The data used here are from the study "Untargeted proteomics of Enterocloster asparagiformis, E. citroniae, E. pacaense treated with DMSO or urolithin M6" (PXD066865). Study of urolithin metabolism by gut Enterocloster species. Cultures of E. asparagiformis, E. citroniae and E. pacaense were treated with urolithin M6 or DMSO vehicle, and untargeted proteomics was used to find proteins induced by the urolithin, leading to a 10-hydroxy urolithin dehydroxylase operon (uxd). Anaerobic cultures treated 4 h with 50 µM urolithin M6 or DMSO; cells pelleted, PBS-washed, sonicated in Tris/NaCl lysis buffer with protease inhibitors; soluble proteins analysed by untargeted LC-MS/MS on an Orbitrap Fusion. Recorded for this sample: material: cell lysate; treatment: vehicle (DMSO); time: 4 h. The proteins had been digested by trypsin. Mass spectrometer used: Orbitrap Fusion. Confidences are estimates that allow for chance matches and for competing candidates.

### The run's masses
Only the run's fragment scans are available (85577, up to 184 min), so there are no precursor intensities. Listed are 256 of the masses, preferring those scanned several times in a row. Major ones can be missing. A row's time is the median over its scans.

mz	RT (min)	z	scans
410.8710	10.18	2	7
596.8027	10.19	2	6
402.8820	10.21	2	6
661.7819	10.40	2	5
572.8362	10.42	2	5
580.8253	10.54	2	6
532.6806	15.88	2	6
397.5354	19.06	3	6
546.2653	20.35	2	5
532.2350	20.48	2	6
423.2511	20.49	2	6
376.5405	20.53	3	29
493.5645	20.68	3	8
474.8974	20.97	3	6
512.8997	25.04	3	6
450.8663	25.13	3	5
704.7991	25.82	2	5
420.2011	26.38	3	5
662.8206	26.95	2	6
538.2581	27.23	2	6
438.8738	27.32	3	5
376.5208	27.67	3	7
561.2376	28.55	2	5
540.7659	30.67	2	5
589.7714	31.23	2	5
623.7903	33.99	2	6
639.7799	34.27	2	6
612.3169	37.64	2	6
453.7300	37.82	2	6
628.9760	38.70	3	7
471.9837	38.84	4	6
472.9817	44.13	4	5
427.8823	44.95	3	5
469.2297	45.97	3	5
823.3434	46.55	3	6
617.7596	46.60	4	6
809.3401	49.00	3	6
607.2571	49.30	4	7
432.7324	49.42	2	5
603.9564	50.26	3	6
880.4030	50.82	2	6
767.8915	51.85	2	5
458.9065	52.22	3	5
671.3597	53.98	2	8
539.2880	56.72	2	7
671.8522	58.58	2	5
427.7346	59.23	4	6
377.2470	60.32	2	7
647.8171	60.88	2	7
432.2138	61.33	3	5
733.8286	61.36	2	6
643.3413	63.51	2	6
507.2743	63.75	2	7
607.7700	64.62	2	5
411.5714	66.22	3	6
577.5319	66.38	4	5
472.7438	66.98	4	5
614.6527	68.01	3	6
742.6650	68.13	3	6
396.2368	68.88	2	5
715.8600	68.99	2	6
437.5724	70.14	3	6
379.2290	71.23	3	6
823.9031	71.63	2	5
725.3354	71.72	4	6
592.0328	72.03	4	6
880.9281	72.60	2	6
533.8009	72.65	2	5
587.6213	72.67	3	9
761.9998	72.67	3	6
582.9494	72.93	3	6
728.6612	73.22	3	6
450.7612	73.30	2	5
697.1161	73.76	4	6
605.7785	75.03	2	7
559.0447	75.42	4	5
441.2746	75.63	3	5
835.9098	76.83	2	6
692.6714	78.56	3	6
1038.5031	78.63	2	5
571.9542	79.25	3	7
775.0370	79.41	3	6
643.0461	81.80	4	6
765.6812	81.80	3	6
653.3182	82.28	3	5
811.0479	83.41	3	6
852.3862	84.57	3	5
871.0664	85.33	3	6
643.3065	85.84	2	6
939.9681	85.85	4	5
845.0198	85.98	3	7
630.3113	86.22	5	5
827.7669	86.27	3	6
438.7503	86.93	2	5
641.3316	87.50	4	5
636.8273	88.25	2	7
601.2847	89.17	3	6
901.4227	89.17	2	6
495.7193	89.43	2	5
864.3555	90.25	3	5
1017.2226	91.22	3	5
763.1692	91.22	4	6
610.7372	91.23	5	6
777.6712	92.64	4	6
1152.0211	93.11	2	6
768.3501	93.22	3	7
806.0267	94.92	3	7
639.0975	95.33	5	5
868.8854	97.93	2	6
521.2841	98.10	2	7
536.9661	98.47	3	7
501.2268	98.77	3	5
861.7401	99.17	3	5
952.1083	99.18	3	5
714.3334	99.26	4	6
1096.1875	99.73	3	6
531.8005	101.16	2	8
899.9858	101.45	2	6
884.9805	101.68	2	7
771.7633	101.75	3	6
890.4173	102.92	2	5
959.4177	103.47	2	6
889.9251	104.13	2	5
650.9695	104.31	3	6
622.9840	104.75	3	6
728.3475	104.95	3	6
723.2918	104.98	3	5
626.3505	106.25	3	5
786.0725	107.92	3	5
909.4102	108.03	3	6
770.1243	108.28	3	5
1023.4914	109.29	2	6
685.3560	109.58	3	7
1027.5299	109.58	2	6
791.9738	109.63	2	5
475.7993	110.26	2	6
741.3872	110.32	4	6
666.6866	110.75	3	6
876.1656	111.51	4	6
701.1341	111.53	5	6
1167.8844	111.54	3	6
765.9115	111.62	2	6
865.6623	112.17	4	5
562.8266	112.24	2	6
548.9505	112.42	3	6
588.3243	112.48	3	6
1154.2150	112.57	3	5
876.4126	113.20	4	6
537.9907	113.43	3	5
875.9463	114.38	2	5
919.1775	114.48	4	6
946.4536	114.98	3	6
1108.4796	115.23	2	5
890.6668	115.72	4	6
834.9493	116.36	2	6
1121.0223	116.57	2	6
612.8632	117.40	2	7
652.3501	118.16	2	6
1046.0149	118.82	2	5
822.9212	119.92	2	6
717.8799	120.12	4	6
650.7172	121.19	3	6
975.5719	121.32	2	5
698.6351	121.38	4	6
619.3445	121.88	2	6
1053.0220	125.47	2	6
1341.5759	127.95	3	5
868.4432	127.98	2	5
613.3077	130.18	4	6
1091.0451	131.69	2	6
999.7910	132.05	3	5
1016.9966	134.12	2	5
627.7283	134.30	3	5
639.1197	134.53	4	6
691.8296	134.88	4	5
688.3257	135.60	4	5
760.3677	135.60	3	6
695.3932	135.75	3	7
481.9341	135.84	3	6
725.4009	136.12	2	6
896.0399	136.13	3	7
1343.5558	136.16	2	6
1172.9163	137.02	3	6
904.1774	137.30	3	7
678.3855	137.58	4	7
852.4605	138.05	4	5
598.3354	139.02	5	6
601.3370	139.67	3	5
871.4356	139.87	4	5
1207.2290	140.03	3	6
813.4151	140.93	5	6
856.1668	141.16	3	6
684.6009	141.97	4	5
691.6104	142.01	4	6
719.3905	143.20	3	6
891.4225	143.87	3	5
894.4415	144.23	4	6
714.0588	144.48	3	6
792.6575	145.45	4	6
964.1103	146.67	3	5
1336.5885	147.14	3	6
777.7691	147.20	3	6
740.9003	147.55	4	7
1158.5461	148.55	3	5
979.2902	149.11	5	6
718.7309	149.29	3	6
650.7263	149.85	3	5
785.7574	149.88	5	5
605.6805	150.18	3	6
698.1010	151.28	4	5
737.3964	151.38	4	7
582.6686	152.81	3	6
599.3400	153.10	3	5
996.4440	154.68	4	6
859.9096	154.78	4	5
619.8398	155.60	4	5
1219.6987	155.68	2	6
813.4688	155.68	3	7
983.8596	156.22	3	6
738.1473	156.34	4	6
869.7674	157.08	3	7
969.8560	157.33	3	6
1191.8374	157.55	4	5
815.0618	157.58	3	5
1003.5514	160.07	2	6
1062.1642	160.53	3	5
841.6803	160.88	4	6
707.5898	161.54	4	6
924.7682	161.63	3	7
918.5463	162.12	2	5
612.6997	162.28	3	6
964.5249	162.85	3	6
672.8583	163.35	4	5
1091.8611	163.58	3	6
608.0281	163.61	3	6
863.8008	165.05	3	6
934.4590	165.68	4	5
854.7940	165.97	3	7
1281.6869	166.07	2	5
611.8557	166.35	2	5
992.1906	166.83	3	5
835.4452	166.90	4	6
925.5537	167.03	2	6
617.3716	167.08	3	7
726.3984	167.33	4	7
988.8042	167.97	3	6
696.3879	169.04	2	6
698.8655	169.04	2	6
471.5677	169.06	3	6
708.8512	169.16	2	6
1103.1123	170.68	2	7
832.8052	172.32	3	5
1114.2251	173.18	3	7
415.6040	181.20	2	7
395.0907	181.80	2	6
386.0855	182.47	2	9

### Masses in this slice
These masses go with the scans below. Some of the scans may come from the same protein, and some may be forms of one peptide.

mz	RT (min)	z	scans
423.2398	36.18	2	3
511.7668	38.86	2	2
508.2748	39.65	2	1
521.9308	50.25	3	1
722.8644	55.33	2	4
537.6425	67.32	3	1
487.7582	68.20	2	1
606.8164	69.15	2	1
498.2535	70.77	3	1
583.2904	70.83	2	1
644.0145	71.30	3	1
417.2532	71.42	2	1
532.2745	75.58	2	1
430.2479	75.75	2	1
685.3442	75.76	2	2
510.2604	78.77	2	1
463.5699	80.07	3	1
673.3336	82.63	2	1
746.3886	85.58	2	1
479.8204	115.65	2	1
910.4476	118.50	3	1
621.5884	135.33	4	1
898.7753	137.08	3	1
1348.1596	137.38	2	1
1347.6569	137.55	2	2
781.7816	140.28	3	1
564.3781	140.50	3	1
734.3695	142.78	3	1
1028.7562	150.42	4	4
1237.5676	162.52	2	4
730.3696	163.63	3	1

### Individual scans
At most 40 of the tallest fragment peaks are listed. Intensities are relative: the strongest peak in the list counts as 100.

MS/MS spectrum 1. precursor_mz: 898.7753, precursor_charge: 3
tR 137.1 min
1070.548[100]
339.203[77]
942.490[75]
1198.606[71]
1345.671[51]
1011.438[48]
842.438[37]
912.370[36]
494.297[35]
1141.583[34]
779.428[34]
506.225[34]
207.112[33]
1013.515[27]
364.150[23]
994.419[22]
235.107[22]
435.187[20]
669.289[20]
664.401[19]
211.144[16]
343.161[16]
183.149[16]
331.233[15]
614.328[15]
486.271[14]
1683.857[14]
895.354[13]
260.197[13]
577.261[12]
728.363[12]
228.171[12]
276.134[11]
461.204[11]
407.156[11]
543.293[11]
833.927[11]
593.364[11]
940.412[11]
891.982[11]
Possible peptides:
1. AYEAAYNEVPLQFGAGAYDAVYAIK | 99%
Fragment assignments:
* 260.197 = y2
* 331.233 = y3
* 494.297 = y4
* 593.364 = y5
* 664.401 = y6
* 779.428 = y7
* 942.490 = y8
* 1070.548 = y10
* 1141.583 = y11
* 1198.606 = y12
* 1345.671 = y13
* 1683.857 = y16
* 842.438 = y16++
* 235.107 = b2
* 364.150 = b3
* 435.187 = b4
* 506.225 = b5
* 669.289 = b6
* 912.370 = b8
* 1011.438 = b9
* 728.363 = y14-H2O++
* 833.927 = y16-NH3++
* 994.419 = b9-NH3
* 207.112 = a2
* 183.149 = internal-PL-CO
* 211.144 = internal-PL
* 276.134 = internal-QF
* 339.203 = internal-PLQ
* 343.161 = internal-NEV
* 407.156 = internal-YNE
* 486.271 = internal-PLQF
* 543.293 = internal-PLQFG
* 614.328 = internal-PLQFGA

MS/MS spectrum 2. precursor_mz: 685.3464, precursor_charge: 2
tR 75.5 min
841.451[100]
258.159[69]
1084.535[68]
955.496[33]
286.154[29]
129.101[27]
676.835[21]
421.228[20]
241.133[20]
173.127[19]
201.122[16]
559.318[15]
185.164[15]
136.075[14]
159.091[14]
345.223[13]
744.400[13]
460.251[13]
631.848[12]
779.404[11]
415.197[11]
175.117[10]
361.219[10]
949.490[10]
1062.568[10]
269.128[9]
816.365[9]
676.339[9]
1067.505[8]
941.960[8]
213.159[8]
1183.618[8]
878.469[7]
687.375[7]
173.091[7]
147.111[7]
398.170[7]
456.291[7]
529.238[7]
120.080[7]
Possible peptides:
1. WVENPGQVDVAR | 99%
Fragment assignments:
* 175.117 = y1
* 345.223 = y3
* 460.251 = y4
* 559.318 = y5
* 687.375 = y6
* 744.400 = y7
* 841.451 = y8
* 421.228 = y8++
* 955.496 = y9
* 1084.535 = y10
* 286.154 = b2
* 415.197 = b3
* 529.238 = b4
* 1067.505 = y10-NH3
* 258.159 = a2
* 676.339 = precursor-H2O++
* 676.835 = precursor-NH3++
* 159.091 = immonium W

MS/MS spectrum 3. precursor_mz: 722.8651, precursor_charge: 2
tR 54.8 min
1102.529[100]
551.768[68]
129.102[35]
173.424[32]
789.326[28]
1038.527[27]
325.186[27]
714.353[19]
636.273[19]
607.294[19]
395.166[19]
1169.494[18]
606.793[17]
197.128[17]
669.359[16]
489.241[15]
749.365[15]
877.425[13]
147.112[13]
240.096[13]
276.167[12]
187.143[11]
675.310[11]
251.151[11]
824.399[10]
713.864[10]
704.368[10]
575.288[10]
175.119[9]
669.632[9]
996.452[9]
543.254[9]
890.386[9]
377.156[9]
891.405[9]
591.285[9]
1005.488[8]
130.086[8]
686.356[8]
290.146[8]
Possible peptides:
1. LTQPQQLM(ox)AQDR | 99%
Fragment assignments:
* 175.119 = y1
* 290.146 = y2
* 489.241 = y4
* 636.273 = y5
* 749.365 = y6
* 877.425 = y7
* 1005.488 = y8
* 1102.529 = y9
* 551.768 = y9++
* 1038.527 = y9-CH4SO
* 543.254 = y9-NH3++
* 606.793 = y10-H2O++
* 607.294 = y10-NH3++
* 197.128 = b2-H2O
* 325.186 = b3-H2O
* 187.143 = a2
* 713.864 = precursor-H2O++
* 714.353 = precursor-NH3++

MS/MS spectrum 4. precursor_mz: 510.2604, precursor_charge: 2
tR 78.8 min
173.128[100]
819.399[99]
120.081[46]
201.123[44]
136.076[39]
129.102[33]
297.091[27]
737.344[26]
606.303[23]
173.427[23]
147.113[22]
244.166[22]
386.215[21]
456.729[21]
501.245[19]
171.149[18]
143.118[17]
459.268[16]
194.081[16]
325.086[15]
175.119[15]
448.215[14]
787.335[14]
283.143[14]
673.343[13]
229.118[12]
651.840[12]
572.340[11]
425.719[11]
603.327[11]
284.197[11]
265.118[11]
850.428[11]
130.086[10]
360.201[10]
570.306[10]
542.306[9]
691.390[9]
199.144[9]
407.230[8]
Possible peptides:
1. TVSEEWLR | 40%
Fragment assignments:
* 175.119 = y1
* 603.327 = y4
* 819.399 = y6
* 201.123 = b2
* 173.128 = a2

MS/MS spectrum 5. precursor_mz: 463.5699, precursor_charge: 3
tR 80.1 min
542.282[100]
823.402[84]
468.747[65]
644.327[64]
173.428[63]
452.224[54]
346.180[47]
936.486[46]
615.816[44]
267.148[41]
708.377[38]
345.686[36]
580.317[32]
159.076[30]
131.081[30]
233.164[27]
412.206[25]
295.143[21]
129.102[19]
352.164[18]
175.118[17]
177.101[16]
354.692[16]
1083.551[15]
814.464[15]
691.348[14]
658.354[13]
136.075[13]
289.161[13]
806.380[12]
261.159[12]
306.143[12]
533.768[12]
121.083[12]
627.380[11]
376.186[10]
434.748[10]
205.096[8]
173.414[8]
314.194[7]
Possible peptides:
1. TGFFLDQKYNR | 99%
Fragment assignments:
* 175.118 = y1
* 289.161 = y2
* 452.224 = y3
* 580.317 = y4
* 708.377 = y5
* 354.692 = y5++
* 823.402 = y6
* 412.206 = y6++
* 936.486 = y7
* 468.747 = y7++
* 1083.551 = y8
* 542.282 = y8++
* 615.816 = y9++
* 644.327 = y10++
* 159.076 = b2
* 306.143 = b3
* 691.348 = y5-NH3
* 346.180 = y5-NH3++
* 806.380 = y6-NH3
* 533.768 = y8-NH3++
* 131.081 = a2
* 177.101 = internal-GF-CO
* 205.096 = internal-GF
* 233.164 = internal-FL-CO
* 261.159 = internal-FL
* 267.148 = internal-FF-CO
* 295.143 = internal-FF
* 352.164 = internal-GFF
* 376.186 = internal-FLD
* 136.075 = immonium Y

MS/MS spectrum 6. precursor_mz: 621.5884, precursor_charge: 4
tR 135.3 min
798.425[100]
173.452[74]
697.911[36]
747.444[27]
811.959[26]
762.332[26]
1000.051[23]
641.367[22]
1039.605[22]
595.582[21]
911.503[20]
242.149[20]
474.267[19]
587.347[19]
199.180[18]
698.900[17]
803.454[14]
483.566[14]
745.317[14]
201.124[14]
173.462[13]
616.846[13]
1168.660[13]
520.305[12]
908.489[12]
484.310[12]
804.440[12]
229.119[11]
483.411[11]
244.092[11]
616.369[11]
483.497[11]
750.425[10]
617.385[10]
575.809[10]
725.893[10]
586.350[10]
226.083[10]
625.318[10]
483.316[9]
Possible peptides:
1. LQNEYNVEVILEKLPFEHIR | 99%
Fragment assignments:
* 798.425 = y6
* 911.503 = y7
* 1039.605 = y8
* 520.305 = y8++
* 641.367 = y10++
* 697.911 = y11++
* 747.444 = y12++
* 811.959 = y13++
* 1000.051 = y16++
* 242.149 = b2
* 762.332 = b6
* 803.454 = y13-NH3++
* 745.317 = b6-NH3
* 201.124 = internal-VE-CO
* 226.083 = internal-NE-H2O
* 229.119 = internal-VE
* 244.092 = internal-NE
* 484.310 = internal-ILEK

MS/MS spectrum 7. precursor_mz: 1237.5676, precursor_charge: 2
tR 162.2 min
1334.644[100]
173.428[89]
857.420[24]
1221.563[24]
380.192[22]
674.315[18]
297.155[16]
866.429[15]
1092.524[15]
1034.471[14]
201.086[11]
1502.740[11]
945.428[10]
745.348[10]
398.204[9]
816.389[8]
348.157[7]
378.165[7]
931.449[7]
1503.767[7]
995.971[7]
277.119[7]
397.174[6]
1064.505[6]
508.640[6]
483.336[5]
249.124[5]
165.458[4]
Possible peptides: unknown

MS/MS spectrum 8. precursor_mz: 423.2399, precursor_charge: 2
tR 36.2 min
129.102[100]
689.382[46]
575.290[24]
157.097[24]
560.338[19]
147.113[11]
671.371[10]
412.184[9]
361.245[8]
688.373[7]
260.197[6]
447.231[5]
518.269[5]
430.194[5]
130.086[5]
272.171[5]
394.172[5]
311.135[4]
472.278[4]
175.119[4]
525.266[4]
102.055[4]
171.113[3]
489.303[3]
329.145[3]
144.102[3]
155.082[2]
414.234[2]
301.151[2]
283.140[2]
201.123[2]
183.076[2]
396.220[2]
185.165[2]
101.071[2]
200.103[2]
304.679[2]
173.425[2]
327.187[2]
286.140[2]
Possible peptides:
1. GVEAQTIK | 98%
Fragment assignments:
* 147.113 = y1
* 260.197 = y2
* 361.245 = y3
* 489.303 = y4
* 560.338 = y5
* 689.382 = y6
* 157.097 = b2
* 286.140 = b3
* 130.086 = y1-NH3
* 472.278 = y4-NH3
* 671.371 = y6-H2O
* 129.102 = a2
* 414.234 = precursor-H2O++
* 200.103 = internal-AQ
* 283.140 = internal-AQT-H2O
* 301.151 = internal-AQT
* 311.135 = internal-EAQ-H2O
* 329.145 = internal-EAQ
* 430.194 = internal-EAQT
* 101.071 = immonium Q
* 102.055 = immonium E

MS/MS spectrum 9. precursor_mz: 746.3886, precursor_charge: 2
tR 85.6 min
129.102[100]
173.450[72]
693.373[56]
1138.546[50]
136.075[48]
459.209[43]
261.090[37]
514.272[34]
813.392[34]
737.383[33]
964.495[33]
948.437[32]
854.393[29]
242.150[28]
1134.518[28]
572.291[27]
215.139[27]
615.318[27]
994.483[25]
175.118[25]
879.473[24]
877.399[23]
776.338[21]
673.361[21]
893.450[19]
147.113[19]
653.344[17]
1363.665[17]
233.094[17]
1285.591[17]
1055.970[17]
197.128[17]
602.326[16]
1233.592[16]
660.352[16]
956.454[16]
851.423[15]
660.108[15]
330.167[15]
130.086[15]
Possible peptides:
1. KNDAVIDEAFLEK | 90%
Fragment assignments:
* 147.113 = y1
* 851.423 = y7
* 964.495 = y8
* 1363.665 = y12
* 956.454 = b9
* 129.102 = y1-H2O
* 130.086 = y1-NH3
* 737.383 = precursor-H2O++
Probable second peptide in the scan: AGIIGSTGYAGGELAR [z=2] - y1 175.118, b3 242.150, y6 602.326, y7 673.361, y9 893.450, y12 1138.546

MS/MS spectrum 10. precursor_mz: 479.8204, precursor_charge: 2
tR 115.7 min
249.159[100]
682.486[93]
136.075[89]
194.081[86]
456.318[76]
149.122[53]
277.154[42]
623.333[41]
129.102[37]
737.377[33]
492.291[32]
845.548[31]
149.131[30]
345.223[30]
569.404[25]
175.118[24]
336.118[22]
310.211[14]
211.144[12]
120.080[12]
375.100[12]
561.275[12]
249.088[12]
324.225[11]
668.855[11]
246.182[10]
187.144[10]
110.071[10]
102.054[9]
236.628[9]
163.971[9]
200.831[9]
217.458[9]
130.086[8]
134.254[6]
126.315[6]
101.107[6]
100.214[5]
Possible peptides:
1. LYILPLVK | 99%
Fragment assignments:
* 246.182 = y2
* 456.318 = y4
* 569.404 = y5
* 682.486 = y6
* 845.548 = y7
* 277.154 = b2
* 129.102 = y1-H2O
* 130.086 = y1-NH3
* 249.159 = a2
* 211.144 = internal-LP
* 310.211 = internal-PLV
* 101.107 = immonium K
* 136.075 = immonium Y

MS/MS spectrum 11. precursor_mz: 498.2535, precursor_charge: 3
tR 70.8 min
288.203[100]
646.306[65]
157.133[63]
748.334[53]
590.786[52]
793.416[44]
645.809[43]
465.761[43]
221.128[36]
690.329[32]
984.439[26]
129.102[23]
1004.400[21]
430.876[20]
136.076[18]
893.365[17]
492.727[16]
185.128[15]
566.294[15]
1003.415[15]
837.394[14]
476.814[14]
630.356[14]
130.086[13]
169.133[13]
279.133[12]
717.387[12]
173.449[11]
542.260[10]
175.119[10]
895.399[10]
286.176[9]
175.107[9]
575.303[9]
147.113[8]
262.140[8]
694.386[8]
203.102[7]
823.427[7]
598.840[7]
Possible peptides:
1. AIQPVC[+58.0055]EKYDIR | 90%
Fragment assignments:
* 175.119 = y1
* 288.203 = y2
* 566.294 = y4
* 694.386 = y5
* 823.427 = y6
* 984.439 = y7
* 492.727 = y7++
* 542.260 = y8++
* 590.786 = y9++
* 185.128 = b2
* 645.809 = y10-H2O++
* 646.306 = y10-NH3++
* 157.133 = a2
* 136.076 = immonium Y

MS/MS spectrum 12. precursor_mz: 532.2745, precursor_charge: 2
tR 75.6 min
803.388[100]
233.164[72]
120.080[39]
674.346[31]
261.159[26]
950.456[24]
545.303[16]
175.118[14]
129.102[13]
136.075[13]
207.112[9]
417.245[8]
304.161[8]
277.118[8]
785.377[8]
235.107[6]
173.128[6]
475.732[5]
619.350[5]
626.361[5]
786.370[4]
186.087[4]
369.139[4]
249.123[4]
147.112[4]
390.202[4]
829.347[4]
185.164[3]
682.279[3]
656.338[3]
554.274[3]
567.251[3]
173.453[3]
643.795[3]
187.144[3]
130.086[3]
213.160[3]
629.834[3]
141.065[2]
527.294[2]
Possible peptides:
1. LFEEQLER | 99%
Fragment assignments:
* 175.118 = y1
* 304.161 = y2
* 417.245 = y3
* 545.303 = y4
* 674.346 = y5
* 803.388 = y6
* 950.456 = y7
* 475.732 = y7++
* 261.159 = b2
* 390.202 = b3
* 527.294 = y4-H2O
* 656.338 = y5-H2O
* 785.377 = y6-H2O
* 233.164 = a2
* 249.123 = internal-FE-CO
* 277.118 = internal-FE
* 120.080 = immonium F

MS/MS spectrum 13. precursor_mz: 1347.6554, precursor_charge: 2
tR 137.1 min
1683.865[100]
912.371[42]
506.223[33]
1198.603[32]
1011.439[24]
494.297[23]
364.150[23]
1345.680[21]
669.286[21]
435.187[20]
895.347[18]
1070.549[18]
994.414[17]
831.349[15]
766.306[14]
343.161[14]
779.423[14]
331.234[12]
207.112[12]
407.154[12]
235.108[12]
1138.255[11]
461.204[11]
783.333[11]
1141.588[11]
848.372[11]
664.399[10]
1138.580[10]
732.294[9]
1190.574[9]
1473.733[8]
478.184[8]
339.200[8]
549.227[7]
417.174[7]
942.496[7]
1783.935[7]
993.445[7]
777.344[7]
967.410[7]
The same neutral mass as scan 1, at another charge and at about the same time. Recurring here: scan 1's y6, y7, y8, y10, y11, y12, y13 and y16.
Possible peptides:
1. AYEAAYNEVPLQFGAGAYDAVYAIK | 99%
Fragment assignments:
* 331.234 = y3
* 494.297 = y4
* 664.399 = y6
* 779.423 = y7
* 942.496 = y8
* 1070.549 = y10
* 1141.588 = y11
* 1198.603 = y12
* 1345.680 = y13
* 1473.733 = y14
* 1683.865 = y16
* 235.108 = b2
* 364.150 = b3
* 435.187 = b4
* 506.223 = b5
* 669.286 = b6
* 783.333 = b7
* 912.371 = b8
* 1011.439 = b9
* 417.174 = b4-H2O
* 766.306 = b7-NH3
* 895.347 = b8-NH3
* 994.414 = b9-NH3
* 207.112 = a2
* 339.200 = internal-PLQ
* 343.161 = internal-NEV
* 407.154 = internal-YNE

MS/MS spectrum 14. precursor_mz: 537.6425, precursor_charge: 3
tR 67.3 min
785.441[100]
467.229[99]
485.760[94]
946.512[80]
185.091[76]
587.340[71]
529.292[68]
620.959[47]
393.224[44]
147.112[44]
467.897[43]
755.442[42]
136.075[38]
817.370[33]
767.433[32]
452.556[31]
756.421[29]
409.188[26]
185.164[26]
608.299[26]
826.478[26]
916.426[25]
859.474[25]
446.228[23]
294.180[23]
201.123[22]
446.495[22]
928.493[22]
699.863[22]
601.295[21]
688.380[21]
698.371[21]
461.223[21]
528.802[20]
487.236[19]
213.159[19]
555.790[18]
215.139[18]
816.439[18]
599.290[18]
Possible peptides:
1. IKVNVSNAPTPETIK | 90%
Fragment assignments:
* 147.112 = y1
* 587.340 = y5
* 785.441 = y7
* 393.224 = y7++
* 485.760 = y9++
* 755.442 = b7
* 826.478 = b8
* 767.433 = y7-H2O

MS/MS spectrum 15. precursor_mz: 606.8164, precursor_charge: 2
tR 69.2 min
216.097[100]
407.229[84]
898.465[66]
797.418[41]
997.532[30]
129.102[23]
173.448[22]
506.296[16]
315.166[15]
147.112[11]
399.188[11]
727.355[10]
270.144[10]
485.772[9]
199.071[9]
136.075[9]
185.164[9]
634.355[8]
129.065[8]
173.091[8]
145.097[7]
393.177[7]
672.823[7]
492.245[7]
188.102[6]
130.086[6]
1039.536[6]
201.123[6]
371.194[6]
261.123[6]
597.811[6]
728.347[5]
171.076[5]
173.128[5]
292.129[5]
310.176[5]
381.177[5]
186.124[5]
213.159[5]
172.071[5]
Possible peptides:
1. TNVTYQVPYK | 99%
Fragment assignments:
* 147.112 = y1
* 310.176 = y2
* 407.229 = y3
* 506.296 = y4
* 634.355 = y5
* 797.418 = y6
* 898.465 = y7
* 997.532 = y8
* 216.097 = b2
* 315.166 = b3
* 129.102 = y1-H2O
* 130.086 = y1-NH3
* 199.071 = b2-NH3
* 399.188 = b4-NH3
* 188.102 = a2
* 597.811 = precursor-H2O++
* 173.128 = internal-VT-CO
* 201.123 = internal-VT
* 261.123 = internal-PY
* 292.129 = internal-YQ
* 393.177 = internal-TYQ
* 492.245 = internal-VTYQ
* 136.075 = immonium Y

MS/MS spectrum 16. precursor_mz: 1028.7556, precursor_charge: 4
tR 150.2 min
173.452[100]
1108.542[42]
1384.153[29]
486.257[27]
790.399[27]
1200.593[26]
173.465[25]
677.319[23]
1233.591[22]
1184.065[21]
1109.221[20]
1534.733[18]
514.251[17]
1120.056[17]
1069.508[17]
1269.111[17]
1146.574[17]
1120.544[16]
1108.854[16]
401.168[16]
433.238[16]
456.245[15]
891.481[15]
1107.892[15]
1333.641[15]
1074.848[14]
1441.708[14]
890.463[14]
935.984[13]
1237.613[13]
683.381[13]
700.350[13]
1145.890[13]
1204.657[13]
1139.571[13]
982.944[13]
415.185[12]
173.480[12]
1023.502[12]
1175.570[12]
Possible peptides: no reliable match
Some peaks fit a peptide that may have been co-isolated: VGEDIYIVGVDALTEAVQNVM(ox)EGKM(ox)TGTVFNDHISQAK [z=4] - b4 401.168, y4 433.238, b5 514.251, b6 677.319, y6 683.381, b7 790.399

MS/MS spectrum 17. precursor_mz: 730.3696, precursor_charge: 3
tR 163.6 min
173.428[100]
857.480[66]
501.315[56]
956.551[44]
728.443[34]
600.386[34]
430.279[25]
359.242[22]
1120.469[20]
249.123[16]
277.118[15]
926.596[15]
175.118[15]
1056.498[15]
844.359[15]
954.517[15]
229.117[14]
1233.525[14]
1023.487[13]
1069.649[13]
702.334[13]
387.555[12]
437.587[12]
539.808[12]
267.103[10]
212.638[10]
Possible peptides:
1. FEPLSGAEC[+58.0055]QLVEQVAAALR | 90%
Fragment assignments:
* 175.118 = y1
* 359.242 = y3
* 430.279 = y4
* 501.315 = y5
* 600.386 = y6
* 728.443 = y7
* 857.480 = y8
* 956.551 = y9
* 1069.649 = y10
* 277.118 = b2
* 702.334 = b7
* 1120.469 = b10
* 1233.525 = b11
* 249.123 = a2
* 229.117 = internal-VE

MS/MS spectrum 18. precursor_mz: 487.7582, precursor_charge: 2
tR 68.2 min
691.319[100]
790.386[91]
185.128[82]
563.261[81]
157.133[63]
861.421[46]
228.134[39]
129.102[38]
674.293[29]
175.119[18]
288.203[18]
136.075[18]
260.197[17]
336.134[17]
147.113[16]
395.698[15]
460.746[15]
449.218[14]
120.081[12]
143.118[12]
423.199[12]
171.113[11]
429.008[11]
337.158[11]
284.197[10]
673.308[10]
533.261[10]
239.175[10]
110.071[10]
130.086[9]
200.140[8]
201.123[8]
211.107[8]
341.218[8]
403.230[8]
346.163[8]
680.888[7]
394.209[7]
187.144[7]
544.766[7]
Possible peptides:
1. LAVQNLC[+58.0055]R | 90%
Fragment assignments:
* 175.119 = y1
* 336.134 = y2
* 449.218 = y3
* 563.261 = y4
* 691.319 = y5
* 346.163 = y5++
* 790.386 = y6
* 395.698 = y6++
* 861.421 = y7
* 185.128 = b2
* 284.197 = b3
* 674.293 = y5-NH3
* 157.133 = a2
* 143.118 = internal-AV-CO
* 171.113 = internal-AV
* 200.140 = internal-VQ-CO
* 228.134 = internal-VQ

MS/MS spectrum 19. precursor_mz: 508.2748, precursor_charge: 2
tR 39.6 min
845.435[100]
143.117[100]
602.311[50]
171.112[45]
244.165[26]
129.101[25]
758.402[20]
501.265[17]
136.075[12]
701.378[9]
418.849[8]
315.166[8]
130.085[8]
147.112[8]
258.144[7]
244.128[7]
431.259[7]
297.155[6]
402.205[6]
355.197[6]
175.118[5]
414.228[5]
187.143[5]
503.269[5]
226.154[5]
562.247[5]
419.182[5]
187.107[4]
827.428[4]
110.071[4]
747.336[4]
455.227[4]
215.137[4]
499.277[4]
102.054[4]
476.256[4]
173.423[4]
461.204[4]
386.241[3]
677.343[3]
Possible peptides:
1. AVSGVTGAEPK | 99%
Fragment assignments:
* 147.112 = y1
* 244.165 = y2
* 501.265 = y5
* 602.311 = y6
* 701.378 = y7
* 758.402 = y8
* 845.435 = y9
* 171.112 = b2
* 258.144 = b3
* 315.166 = b4
* 414.228 = b5
* 129.101 = y1-H2O
* 130.085 = y1-NH3
* 226.154 = y2-H2O
* 355.197 = y3-H2O
* 827.428 = y9-H2O
* 297.155 = b4-H2O
* 143.117 = a2
* 386.241 = a5
* 187.107 = internal-VS
* 244.128 = internal-VSG
* 102.054 = immonium E

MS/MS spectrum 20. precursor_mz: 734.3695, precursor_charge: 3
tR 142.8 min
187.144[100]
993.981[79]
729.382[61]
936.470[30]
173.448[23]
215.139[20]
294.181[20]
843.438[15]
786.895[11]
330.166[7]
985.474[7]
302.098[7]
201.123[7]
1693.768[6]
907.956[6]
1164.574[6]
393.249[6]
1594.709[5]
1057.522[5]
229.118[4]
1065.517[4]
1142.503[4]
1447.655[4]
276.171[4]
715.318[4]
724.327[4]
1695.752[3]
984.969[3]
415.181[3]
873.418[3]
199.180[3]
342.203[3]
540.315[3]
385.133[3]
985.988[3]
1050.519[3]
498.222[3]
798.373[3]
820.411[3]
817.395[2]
Possible peptides:
1. TLDGEIDPFRPDFSAFVFK | 99%
Fragment assignments:
* 294.181 = y2
* 393.249 = y3
* 540.315 = y4
* 729.382 = y12++
* 786.895 = y13++
* 843.438 = y14++
* 907.956 = y15++
* 936.470 = y16++
* 993.981 = y17++
* 1050.519 = y18++
* 215.139 = b2
* 330.166 = b3
* 276.171 = y2-H2O
* 984.969 = y17-H2O++
* 985.474 = y17-NH3++
* 498.222 = b5-H2O
* 187.144 = a2
* 201.123 = internal-LD-CO
* 229.118 = internal-LD
* 302.098 = internal-DGE
* 415.181 = internal-LDGE

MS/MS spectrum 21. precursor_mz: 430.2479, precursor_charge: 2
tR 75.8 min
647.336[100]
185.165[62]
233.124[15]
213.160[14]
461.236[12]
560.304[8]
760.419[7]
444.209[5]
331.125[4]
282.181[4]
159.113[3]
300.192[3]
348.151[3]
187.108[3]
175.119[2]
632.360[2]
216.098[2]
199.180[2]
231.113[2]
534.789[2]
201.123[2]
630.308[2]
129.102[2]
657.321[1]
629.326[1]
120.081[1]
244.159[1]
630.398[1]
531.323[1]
Possible peptides:
1. VISNIADK | 70%
Fragment assignments:
* 560.304 = y5
* 647.336 = y6
* 760.419 = y7
* 213.160 = b2
* 300.192 = b3
* 129.102 = y1-H2O
* 629.326 = y6-H2O
* 630.308 = y6-NH3
* 282.181 = b3-H2O
* 185.165 = a2
* 201.123 = internal-IS

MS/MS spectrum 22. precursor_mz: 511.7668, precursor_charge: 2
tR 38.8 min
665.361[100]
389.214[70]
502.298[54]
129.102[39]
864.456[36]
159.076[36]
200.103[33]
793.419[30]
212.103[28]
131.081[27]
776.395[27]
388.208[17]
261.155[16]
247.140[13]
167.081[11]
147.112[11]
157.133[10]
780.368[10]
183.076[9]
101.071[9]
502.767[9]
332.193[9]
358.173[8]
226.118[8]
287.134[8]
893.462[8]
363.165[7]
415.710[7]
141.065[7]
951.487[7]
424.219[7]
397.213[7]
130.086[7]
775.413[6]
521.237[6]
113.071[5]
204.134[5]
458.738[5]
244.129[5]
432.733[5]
Possible peptides:
1. ASAQYIGANK | 99%
Fragment assignments:
* 147.112 = y1
* 261.155 = y2
* 332.193 = y3
* 389.214 = y4
* 502.298 = y5
* 665.361 = y6
* 793.419 = y7
* 397.213 = y7++
* 864.456 = y8
* 432.733 = y8++
* 951.487 = y9
* 159.076 = b2
* 358.173 = b4
* 521.237 = b5
* 129.102 = y1-H2O
* 130.086 = y1-NH3
* 244.129 = y2-NH3
* 776.395 = y7-NH3
* 424.219 = y8-NH3++
* 141.065 = b2-H2O
* 212.103 = b3-H2O
* 131.081 = a2
* 200.103 = internal-AQ
* 287.134 = internal-SAQ
* 363.165 = internal-AQY
* 101.071 = immonium Q

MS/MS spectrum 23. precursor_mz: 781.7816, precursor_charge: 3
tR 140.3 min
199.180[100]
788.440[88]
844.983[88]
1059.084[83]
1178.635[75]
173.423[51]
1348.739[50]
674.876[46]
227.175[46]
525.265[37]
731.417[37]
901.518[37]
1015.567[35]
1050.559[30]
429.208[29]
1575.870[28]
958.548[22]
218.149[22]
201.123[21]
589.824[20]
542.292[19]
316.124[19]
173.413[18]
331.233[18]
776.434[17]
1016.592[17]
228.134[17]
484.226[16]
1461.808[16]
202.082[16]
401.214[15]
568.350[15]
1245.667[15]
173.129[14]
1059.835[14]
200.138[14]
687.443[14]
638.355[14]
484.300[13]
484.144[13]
Possible peptides:
1. LLSNNLINLGIYDNVKDILAK | 99%
Fragment assignments:
* 218.149 = y2
* 331.233 = y3
* 687.443 = y6
* 1015.567 = y9
* 1178.635 = y10
* 589.824 = y10++
* 1348.739 = y12
* 674.876 = y12++
* 1461.808 = y13
* 731.417 = y13++
* 1575.870 = y14
* 788.440 = y14++
* 844.983 = y15++
* 901.518 = y16++
* 958.548 = y17++
* 1059.084 = y19++
* 227.175 = b2
* 542.292 = b5
* 200.138 = y2-H2O
* 201.123 = y2-NH3
* 1050.559 = y19-NH3++
* 525.265 = b5-NH3
* 638.355 = b6-NH3
* 199.180 = a2
* 202.082 = internal-SN
* 228.134 = internal-NL
* 316.124 = internal-SNN
* 429.208 = internal-LSNN

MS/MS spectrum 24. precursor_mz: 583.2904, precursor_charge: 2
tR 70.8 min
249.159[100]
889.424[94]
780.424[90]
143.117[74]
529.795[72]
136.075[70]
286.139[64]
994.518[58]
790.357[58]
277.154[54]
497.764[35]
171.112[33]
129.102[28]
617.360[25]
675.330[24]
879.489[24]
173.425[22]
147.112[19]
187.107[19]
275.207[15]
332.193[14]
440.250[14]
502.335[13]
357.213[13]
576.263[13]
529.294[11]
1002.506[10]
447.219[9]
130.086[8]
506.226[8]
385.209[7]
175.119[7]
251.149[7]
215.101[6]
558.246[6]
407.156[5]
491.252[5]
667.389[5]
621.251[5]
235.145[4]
Possible peptides:
1. YLVDVEDGQK | 99%
Fragment assignments:
* 147.112 = y1
* 332.193 = y3
* 447.219 = y4
* 576.263 = y5
* 675.330 = y6
* 790.357 = y7
* 889.424 = y8
* 1002.506 = y9
* 277.154 = b2
* 491.252 = b4
* 129.102 = y1-H2O
* 130.086 = y1-NH3
* 558.246 = y5-H2O
* 249.159 = a2
* 187.107 = internal-VD-CO
* 215.101 = internal-VD
* 136.075 = immonium Y

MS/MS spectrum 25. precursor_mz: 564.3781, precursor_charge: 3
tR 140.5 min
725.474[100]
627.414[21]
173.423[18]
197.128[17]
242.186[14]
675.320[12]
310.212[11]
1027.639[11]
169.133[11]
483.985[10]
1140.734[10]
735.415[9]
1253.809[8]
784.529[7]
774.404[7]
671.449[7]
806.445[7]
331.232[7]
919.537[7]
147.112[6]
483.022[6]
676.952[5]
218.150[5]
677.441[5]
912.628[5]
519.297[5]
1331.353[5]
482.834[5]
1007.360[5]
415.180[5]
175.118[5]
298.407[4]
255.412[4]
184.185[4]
Possible peptides:
1. LKPVILDKLLQVLAK | 99%
Fragment assignments:
* 147.112 = y1
* 218.150 = y2
* 331.232 = y3
* 671.449 = y6
* 784.529 = y7
* 912.628 = y8
* 1027.639 = y9
* 1140.734 = y10
* 1253.809 = y11
* 627.414 = y11++
* 676.952 = y12++
* 725.474 = y13++
* 483.985 = y13+++
* 242.186 = b2
* 169.133 = internal-PV-CO
* 197.128 = internal-PV
* 310.212 = internal-PVI

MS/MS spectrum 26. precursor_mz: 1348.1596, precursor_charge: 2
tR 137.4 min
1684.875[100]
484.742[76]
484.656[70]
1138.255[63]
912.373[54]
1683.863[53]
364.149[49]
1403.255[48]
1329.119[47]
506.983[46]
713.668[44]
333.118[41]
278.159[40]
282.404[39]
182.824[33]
Possible peptides:
1. AYEAAYNEVPLQFGAGAYDAVYAIK via the M+1 peak | 60%
Fragment assignments:
* 1683.863 = y16
* 364.149 = b3
* 912.373 = b8
* 1684.875 = y16 13C

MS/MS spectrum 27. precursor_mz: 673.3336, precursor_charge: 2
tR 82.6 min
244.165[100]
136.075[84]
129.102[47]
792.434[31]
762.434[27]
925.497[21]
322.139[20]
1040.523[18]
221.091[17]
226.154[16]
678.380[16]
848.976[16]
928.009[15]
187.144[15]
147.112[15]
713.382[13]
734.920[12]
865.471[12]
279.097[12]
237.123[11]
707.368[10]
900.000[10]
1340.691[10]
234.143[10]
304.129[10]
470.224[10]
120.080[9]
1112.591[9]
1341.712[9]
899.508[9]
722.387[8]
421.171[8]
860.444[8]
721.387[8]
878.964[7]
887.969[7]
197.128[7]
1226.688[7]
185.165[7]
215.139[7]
Possible peptides:
1. AAYDYGSGITLSK | 90%
Fragment assignments:
* 147.112 = y1
* 234.143 = y2
* 762.434 = y8
* 925.497 = y9
* 1040.523 = y10
* 421.171 = b4
* 129.102 = y1-H2O
* 136.075 = immonium Y

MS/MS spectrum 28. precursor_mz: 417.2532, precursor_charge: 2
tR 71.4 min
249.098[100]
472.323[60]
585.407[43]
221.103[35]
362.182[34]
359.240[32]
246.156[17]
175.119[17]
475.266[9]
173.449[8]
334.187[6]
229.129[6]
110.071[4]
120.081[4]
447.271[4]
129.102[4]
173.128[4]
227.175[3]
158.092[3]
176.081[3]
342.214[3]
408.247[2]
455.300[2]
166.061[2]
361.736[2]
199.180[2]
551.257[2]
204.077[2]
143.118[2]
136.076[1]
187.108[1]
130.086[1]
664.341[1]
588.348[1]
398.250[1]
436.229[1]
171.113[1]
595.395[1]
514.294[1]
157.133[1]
Possible peptides:
1. (pyro)-QHLIIAR | 99%
Fragment assignments:
* 175.119 = y1
* 246.156 = y2
* 359.240 = y3
* 472.323 = y4
* 585.407 = y5
* 361.736 = y6++
* 249.098 = b2
* 362.182 = b3
* 475.266 = b4
* 588.348 = b5
* 158.092 = y1-NH3
* 229.129 = y2-NH3
* 342.214 = y3-NH3
* 455.300 = y4-NH3
* 221.103 = a2
* 334.187 = a3
* 447.271 = a4
* 408.247 = precursor-H2O++
* 199.180 = internal-LI-CO
* 227.175 = internal-LI
* 110.071 = immonium H

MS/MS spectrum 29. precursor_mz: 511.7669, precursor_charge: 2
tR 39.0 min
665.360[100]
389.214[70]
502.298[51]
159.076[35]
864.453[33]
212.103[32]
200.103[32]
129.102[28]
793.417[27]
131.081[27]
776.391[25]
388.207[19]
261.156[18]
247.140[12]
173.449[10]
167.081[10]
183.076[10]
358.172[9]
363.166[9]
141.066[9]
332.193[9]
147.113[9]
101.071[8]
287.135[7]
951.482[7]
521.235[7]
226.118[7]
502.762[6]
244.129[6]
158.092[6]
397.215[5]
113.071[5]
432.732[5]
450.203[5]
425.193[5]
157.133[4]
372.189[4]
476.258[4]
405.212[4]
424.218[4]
Same precursor as scan 22 and at about the same time. The peaks in common include scan 22's y4, y5, y6, y7, y7++, y8, y8++ and y9.
Possible peptides:
1. ASAQYIGANK | 99%
Fragment assignments:
* 147.113 = y1
* 261.156 = y2
* 332.193 = y3
* 389.214 = y4
* 502.298 = y5
* 665.360 = y6
* 793.417 = y7
* 397.215 = y7++
* 864.453 = y8
* 432.732 = y8++
* 951.482 = y9
* 159.076 = b2
* 358.172 = b4
* 521.235 = b5
* 129.102 = y1-H2O
* 244.129 = y2-NH3
* 372.189 = y4-NH3
* 776.391 = y7-NH3
* 424.218 = y8-NH3++
* 141.066 = b2-H2O
* 212.103 = b3-H2O
* 131.081 = a2
* 502.762 = precursor-H2O++
* 200.103 = internal-AQ
* 287.135 = internal-SAQ
* 363.166 = internal-AQY
* 405.212 = internal-QYI
* 101.071 = immonium Q

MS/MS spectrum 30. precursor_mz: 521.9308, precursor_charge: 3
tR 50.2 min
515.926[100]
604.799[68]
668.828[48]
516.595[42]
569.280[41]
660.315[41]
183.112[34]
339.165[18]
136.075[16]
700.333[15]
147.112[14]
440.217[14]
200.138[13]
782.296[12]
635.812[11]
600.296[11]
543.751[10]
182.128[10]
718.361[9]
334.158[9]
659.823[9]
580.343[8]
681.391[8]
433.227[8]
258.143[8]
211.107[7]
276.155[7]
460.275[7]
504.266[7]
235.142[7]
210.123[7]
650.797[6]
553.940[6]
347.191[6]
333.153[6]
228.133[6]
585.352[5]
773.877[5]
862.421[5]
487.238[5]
Possible peptides:
1. QVQAGDRGYELAEK | 99%
Fragment assignments:
* 147.112 = y1
* 276.155 = y2
* 347.191 = y3
* 460.275 = y4
* 569.280 = y10++
* 604.799 = y11++
* 668.828 = y12++
* 718.361 = y13++
* 228.133 = b2
* 258.143 = y2-H2O
* 659.823 = y12-H2O++
* 660.315 = y12-NH3++
* 210.123 = b2-H2O
* 211.107 = b2-NH3
* 339.165 = b3-NH3
* 543.751 = b10-H2O++
* 600.296 = b11-H2O++
* 635.812 = b12-H2O++
* 700.333 = b13-H2O++
* 200.138 = a2
* 515.926 = precursor-H2O+++
* 136.075 = immonium Y

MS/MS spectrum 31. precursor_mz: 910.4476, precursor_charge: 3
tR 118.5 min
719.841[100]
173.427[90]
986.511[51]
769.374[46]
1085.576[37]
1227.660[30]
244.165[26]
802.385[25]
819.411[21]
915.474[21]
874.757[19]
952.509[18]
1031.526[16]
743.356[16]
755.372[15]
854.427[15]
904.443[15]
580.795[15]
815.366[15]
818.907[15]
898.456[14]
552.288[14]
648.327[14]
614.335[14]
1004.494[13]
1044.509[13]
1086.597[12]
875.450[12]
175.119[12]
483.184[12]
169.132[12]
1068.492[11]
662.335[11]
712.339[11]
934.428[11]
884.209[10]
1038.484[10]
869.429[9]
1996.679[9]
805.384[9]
Possible peptides: unknown

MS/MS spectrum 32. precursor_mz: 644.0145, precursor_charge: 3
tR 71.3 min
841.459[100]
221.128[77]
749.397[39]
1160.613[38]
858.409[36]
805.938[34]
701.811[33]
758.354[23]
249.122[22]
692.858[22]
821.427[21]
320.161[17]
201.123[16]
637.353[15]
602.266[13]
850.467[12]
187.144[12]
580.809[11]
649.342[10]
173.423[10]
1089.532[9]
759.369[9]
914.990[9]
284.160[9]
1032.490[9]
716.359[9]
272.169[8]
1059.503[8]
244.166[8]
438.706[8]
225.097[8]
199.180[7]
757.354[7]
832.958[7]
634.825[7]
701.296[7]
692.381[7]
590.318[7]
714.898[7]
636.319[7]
Possible peptides:
1. TFAIISHPDAGKTTLTEK | 90%
Fragment assignments:
* 692.381 = y6
* 1160.613 = y11
* 580.809 = y11++
* 649.342 = y12++
* 692.858 = y13++
* 749.397 = y14++
* 805.938 = y15++
* 841.459 = y16++
* 914.990 = y17++
* 249.122 = b2
* 320.161 = b3
* 221.128 = a2
* 201.123 = internal-IS
* 225.097 = internal-SH

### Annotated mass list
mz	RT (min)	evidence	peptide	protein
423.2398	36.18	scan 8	GVEAQTIK	prfC
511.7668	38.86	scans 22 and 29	ASAQYIGANK	Leucine-binding protein domain-containing protein (C0DBZ4)
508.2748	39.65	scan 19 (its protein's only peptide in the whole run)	AVSGVTGAEPK	M20/M25/M40 family metallo-hydrolase (A0ABV1D8D8) (rests on one peptide)
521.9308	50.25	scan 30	QVQAGDRGYELAEK	4Fe-4S binding domain protein (C0CT53)
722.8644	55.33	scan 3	LTQPQQLM(ox)AQDR	prfC
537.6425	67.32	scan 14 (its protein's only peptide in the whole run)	IKVNVSNAPTPETIK	DNA-binding transcriptional LysR family regulator (A0A3E2VGQ4) (rests on one peptide)
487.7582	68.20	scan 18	LAVQNLC[+58.0055]R	Uncharacterized protein (C0D5J6)
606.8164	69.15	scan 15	TNVTYQVPYK	glgP
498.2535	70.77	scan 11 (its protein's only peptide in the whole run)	AIQPVC[+58.0055]EKYDIR	uxuA (rests on one peptide)
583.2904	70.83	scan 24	YLVDVEDGQK	Uncharacterized protein (C0D5J6)
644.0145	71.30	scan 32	TFAIISHPDAGKTTLTEK	prfC
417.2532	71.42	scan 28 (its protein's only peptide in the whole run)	(pyro)-QHLIIAR	EAL domain-containing protein (A0AA41K906) (rests on one peptide)
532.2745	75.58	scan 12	LFEEQLER	4Fe-4S binding domain protein (C0CT53)
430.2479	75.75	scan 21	VISNIADK (uncertain)	Glucan-binding YG repeat protein (A0A3E2VC60), if the peptide is right
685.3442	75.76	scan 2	WVENPGQVDVAR	prfC
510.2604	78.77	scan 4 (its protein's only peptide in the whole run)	TVSEEWLR (only a guess)	Transcriptional regulator with XRE-family HTH domain (A0ABV2G3U3), if the peptide is right (rests on one peptide)
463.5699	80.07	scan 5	TGFFLDQKYNR	Uncharacterized protein (C0D5J6)
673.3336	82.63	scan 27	AAYDYGSGITLSK	Glucan-binding YG repeat protein (A0A3E2VC60)
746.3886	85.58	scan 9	KNDAVIDEAFLEK	Uncharacterized protein (C0D5J6)
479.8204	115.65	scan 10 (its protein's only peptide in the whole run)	LYILPLVK	Extracellular solute-binding protein (A0ABV1D0T2) (rests on one peptide)
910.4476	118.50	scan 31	unknown	-
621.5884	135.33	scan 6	LQNEYNVEVILEKLPFEHIR	prfC
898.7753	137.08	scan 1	AYEAAYNEVPLQFGAGAYDAVYAIK	Leucine-binding protein domain-containing protein (C0DBZ4)
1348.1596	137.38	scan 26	AYEAAYNEVPLQFGAGAYDAVYAIK via the M+1 peak (uncertain)	Leucine-binding protein domain-containing protein (C0DBZ4), if the peptide is right
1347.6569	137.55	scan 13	AYEAAYNEVPLQFGAGAYDAVYAIK	Leucine-binding protein domain-containing protein (C0DBZ4)
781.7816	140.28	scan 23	LLSNNLINLGIYDNVKDILAK	glgP
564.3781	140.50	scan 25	LKPVILDKLLQVLAK	Uncharacterized protein (C0D5J6)
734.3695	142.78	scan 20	TLDGEIDPFRPDFSAFVFK	prfC
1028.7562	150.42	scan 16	unknown	-
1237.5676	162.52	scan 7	unknown	-
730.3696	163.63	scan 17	FEPLSGAEC[+58.0055]QLVEQVAAALR	4Fe-4S binding domain protein (C0CT53)

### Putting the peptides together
- Scans 1, 13, 22 and 29: 2 peptides of Leucine-binding protein domain-containing protein (CLOSTASPAR_06801, C0DBZ4, [Clostridium] asparagiforme). These scans cover residues 78-87 and 217-241 of its 304 residues. Scan 26 may belong here too.
- Scans 2, 3, 6, 8, 20 and 32: 6 peptides of Peptide chain release factor 3 (prfC, A0ABV1DFM4, Enterocloster hominis). These scans cover residues 17-34, 120-127, 286-304, 344-355 and 458-489 of its 534 residues.
- Scans 5, 9, 18, 24 and 25: 5 peptides of Uncharacterized protein (CLOSTASPAR_04542, C0D5J6, [Clostridium] asparagiforme). These scans cover residues 95-107, 159-173 and 219-247 of its 428 residues.
- Scans 12, 17 and 30: 3 peptides of 4Fe-4S binding domain protein (CLOSTASPAR_00151, C0CT53, [Clostridium] asparagiforme). These scans cover residues 100-107, 183-196 and 269-288 of its 375 residues.
- Scans 15 and 23: 2 peptides of Alpha-1,4 glucan phosphorylase (glgP, A0AA41K4X0, Enterocloster citroniae). These scans cover residues 62-82 and 160-169 of its 759 residues.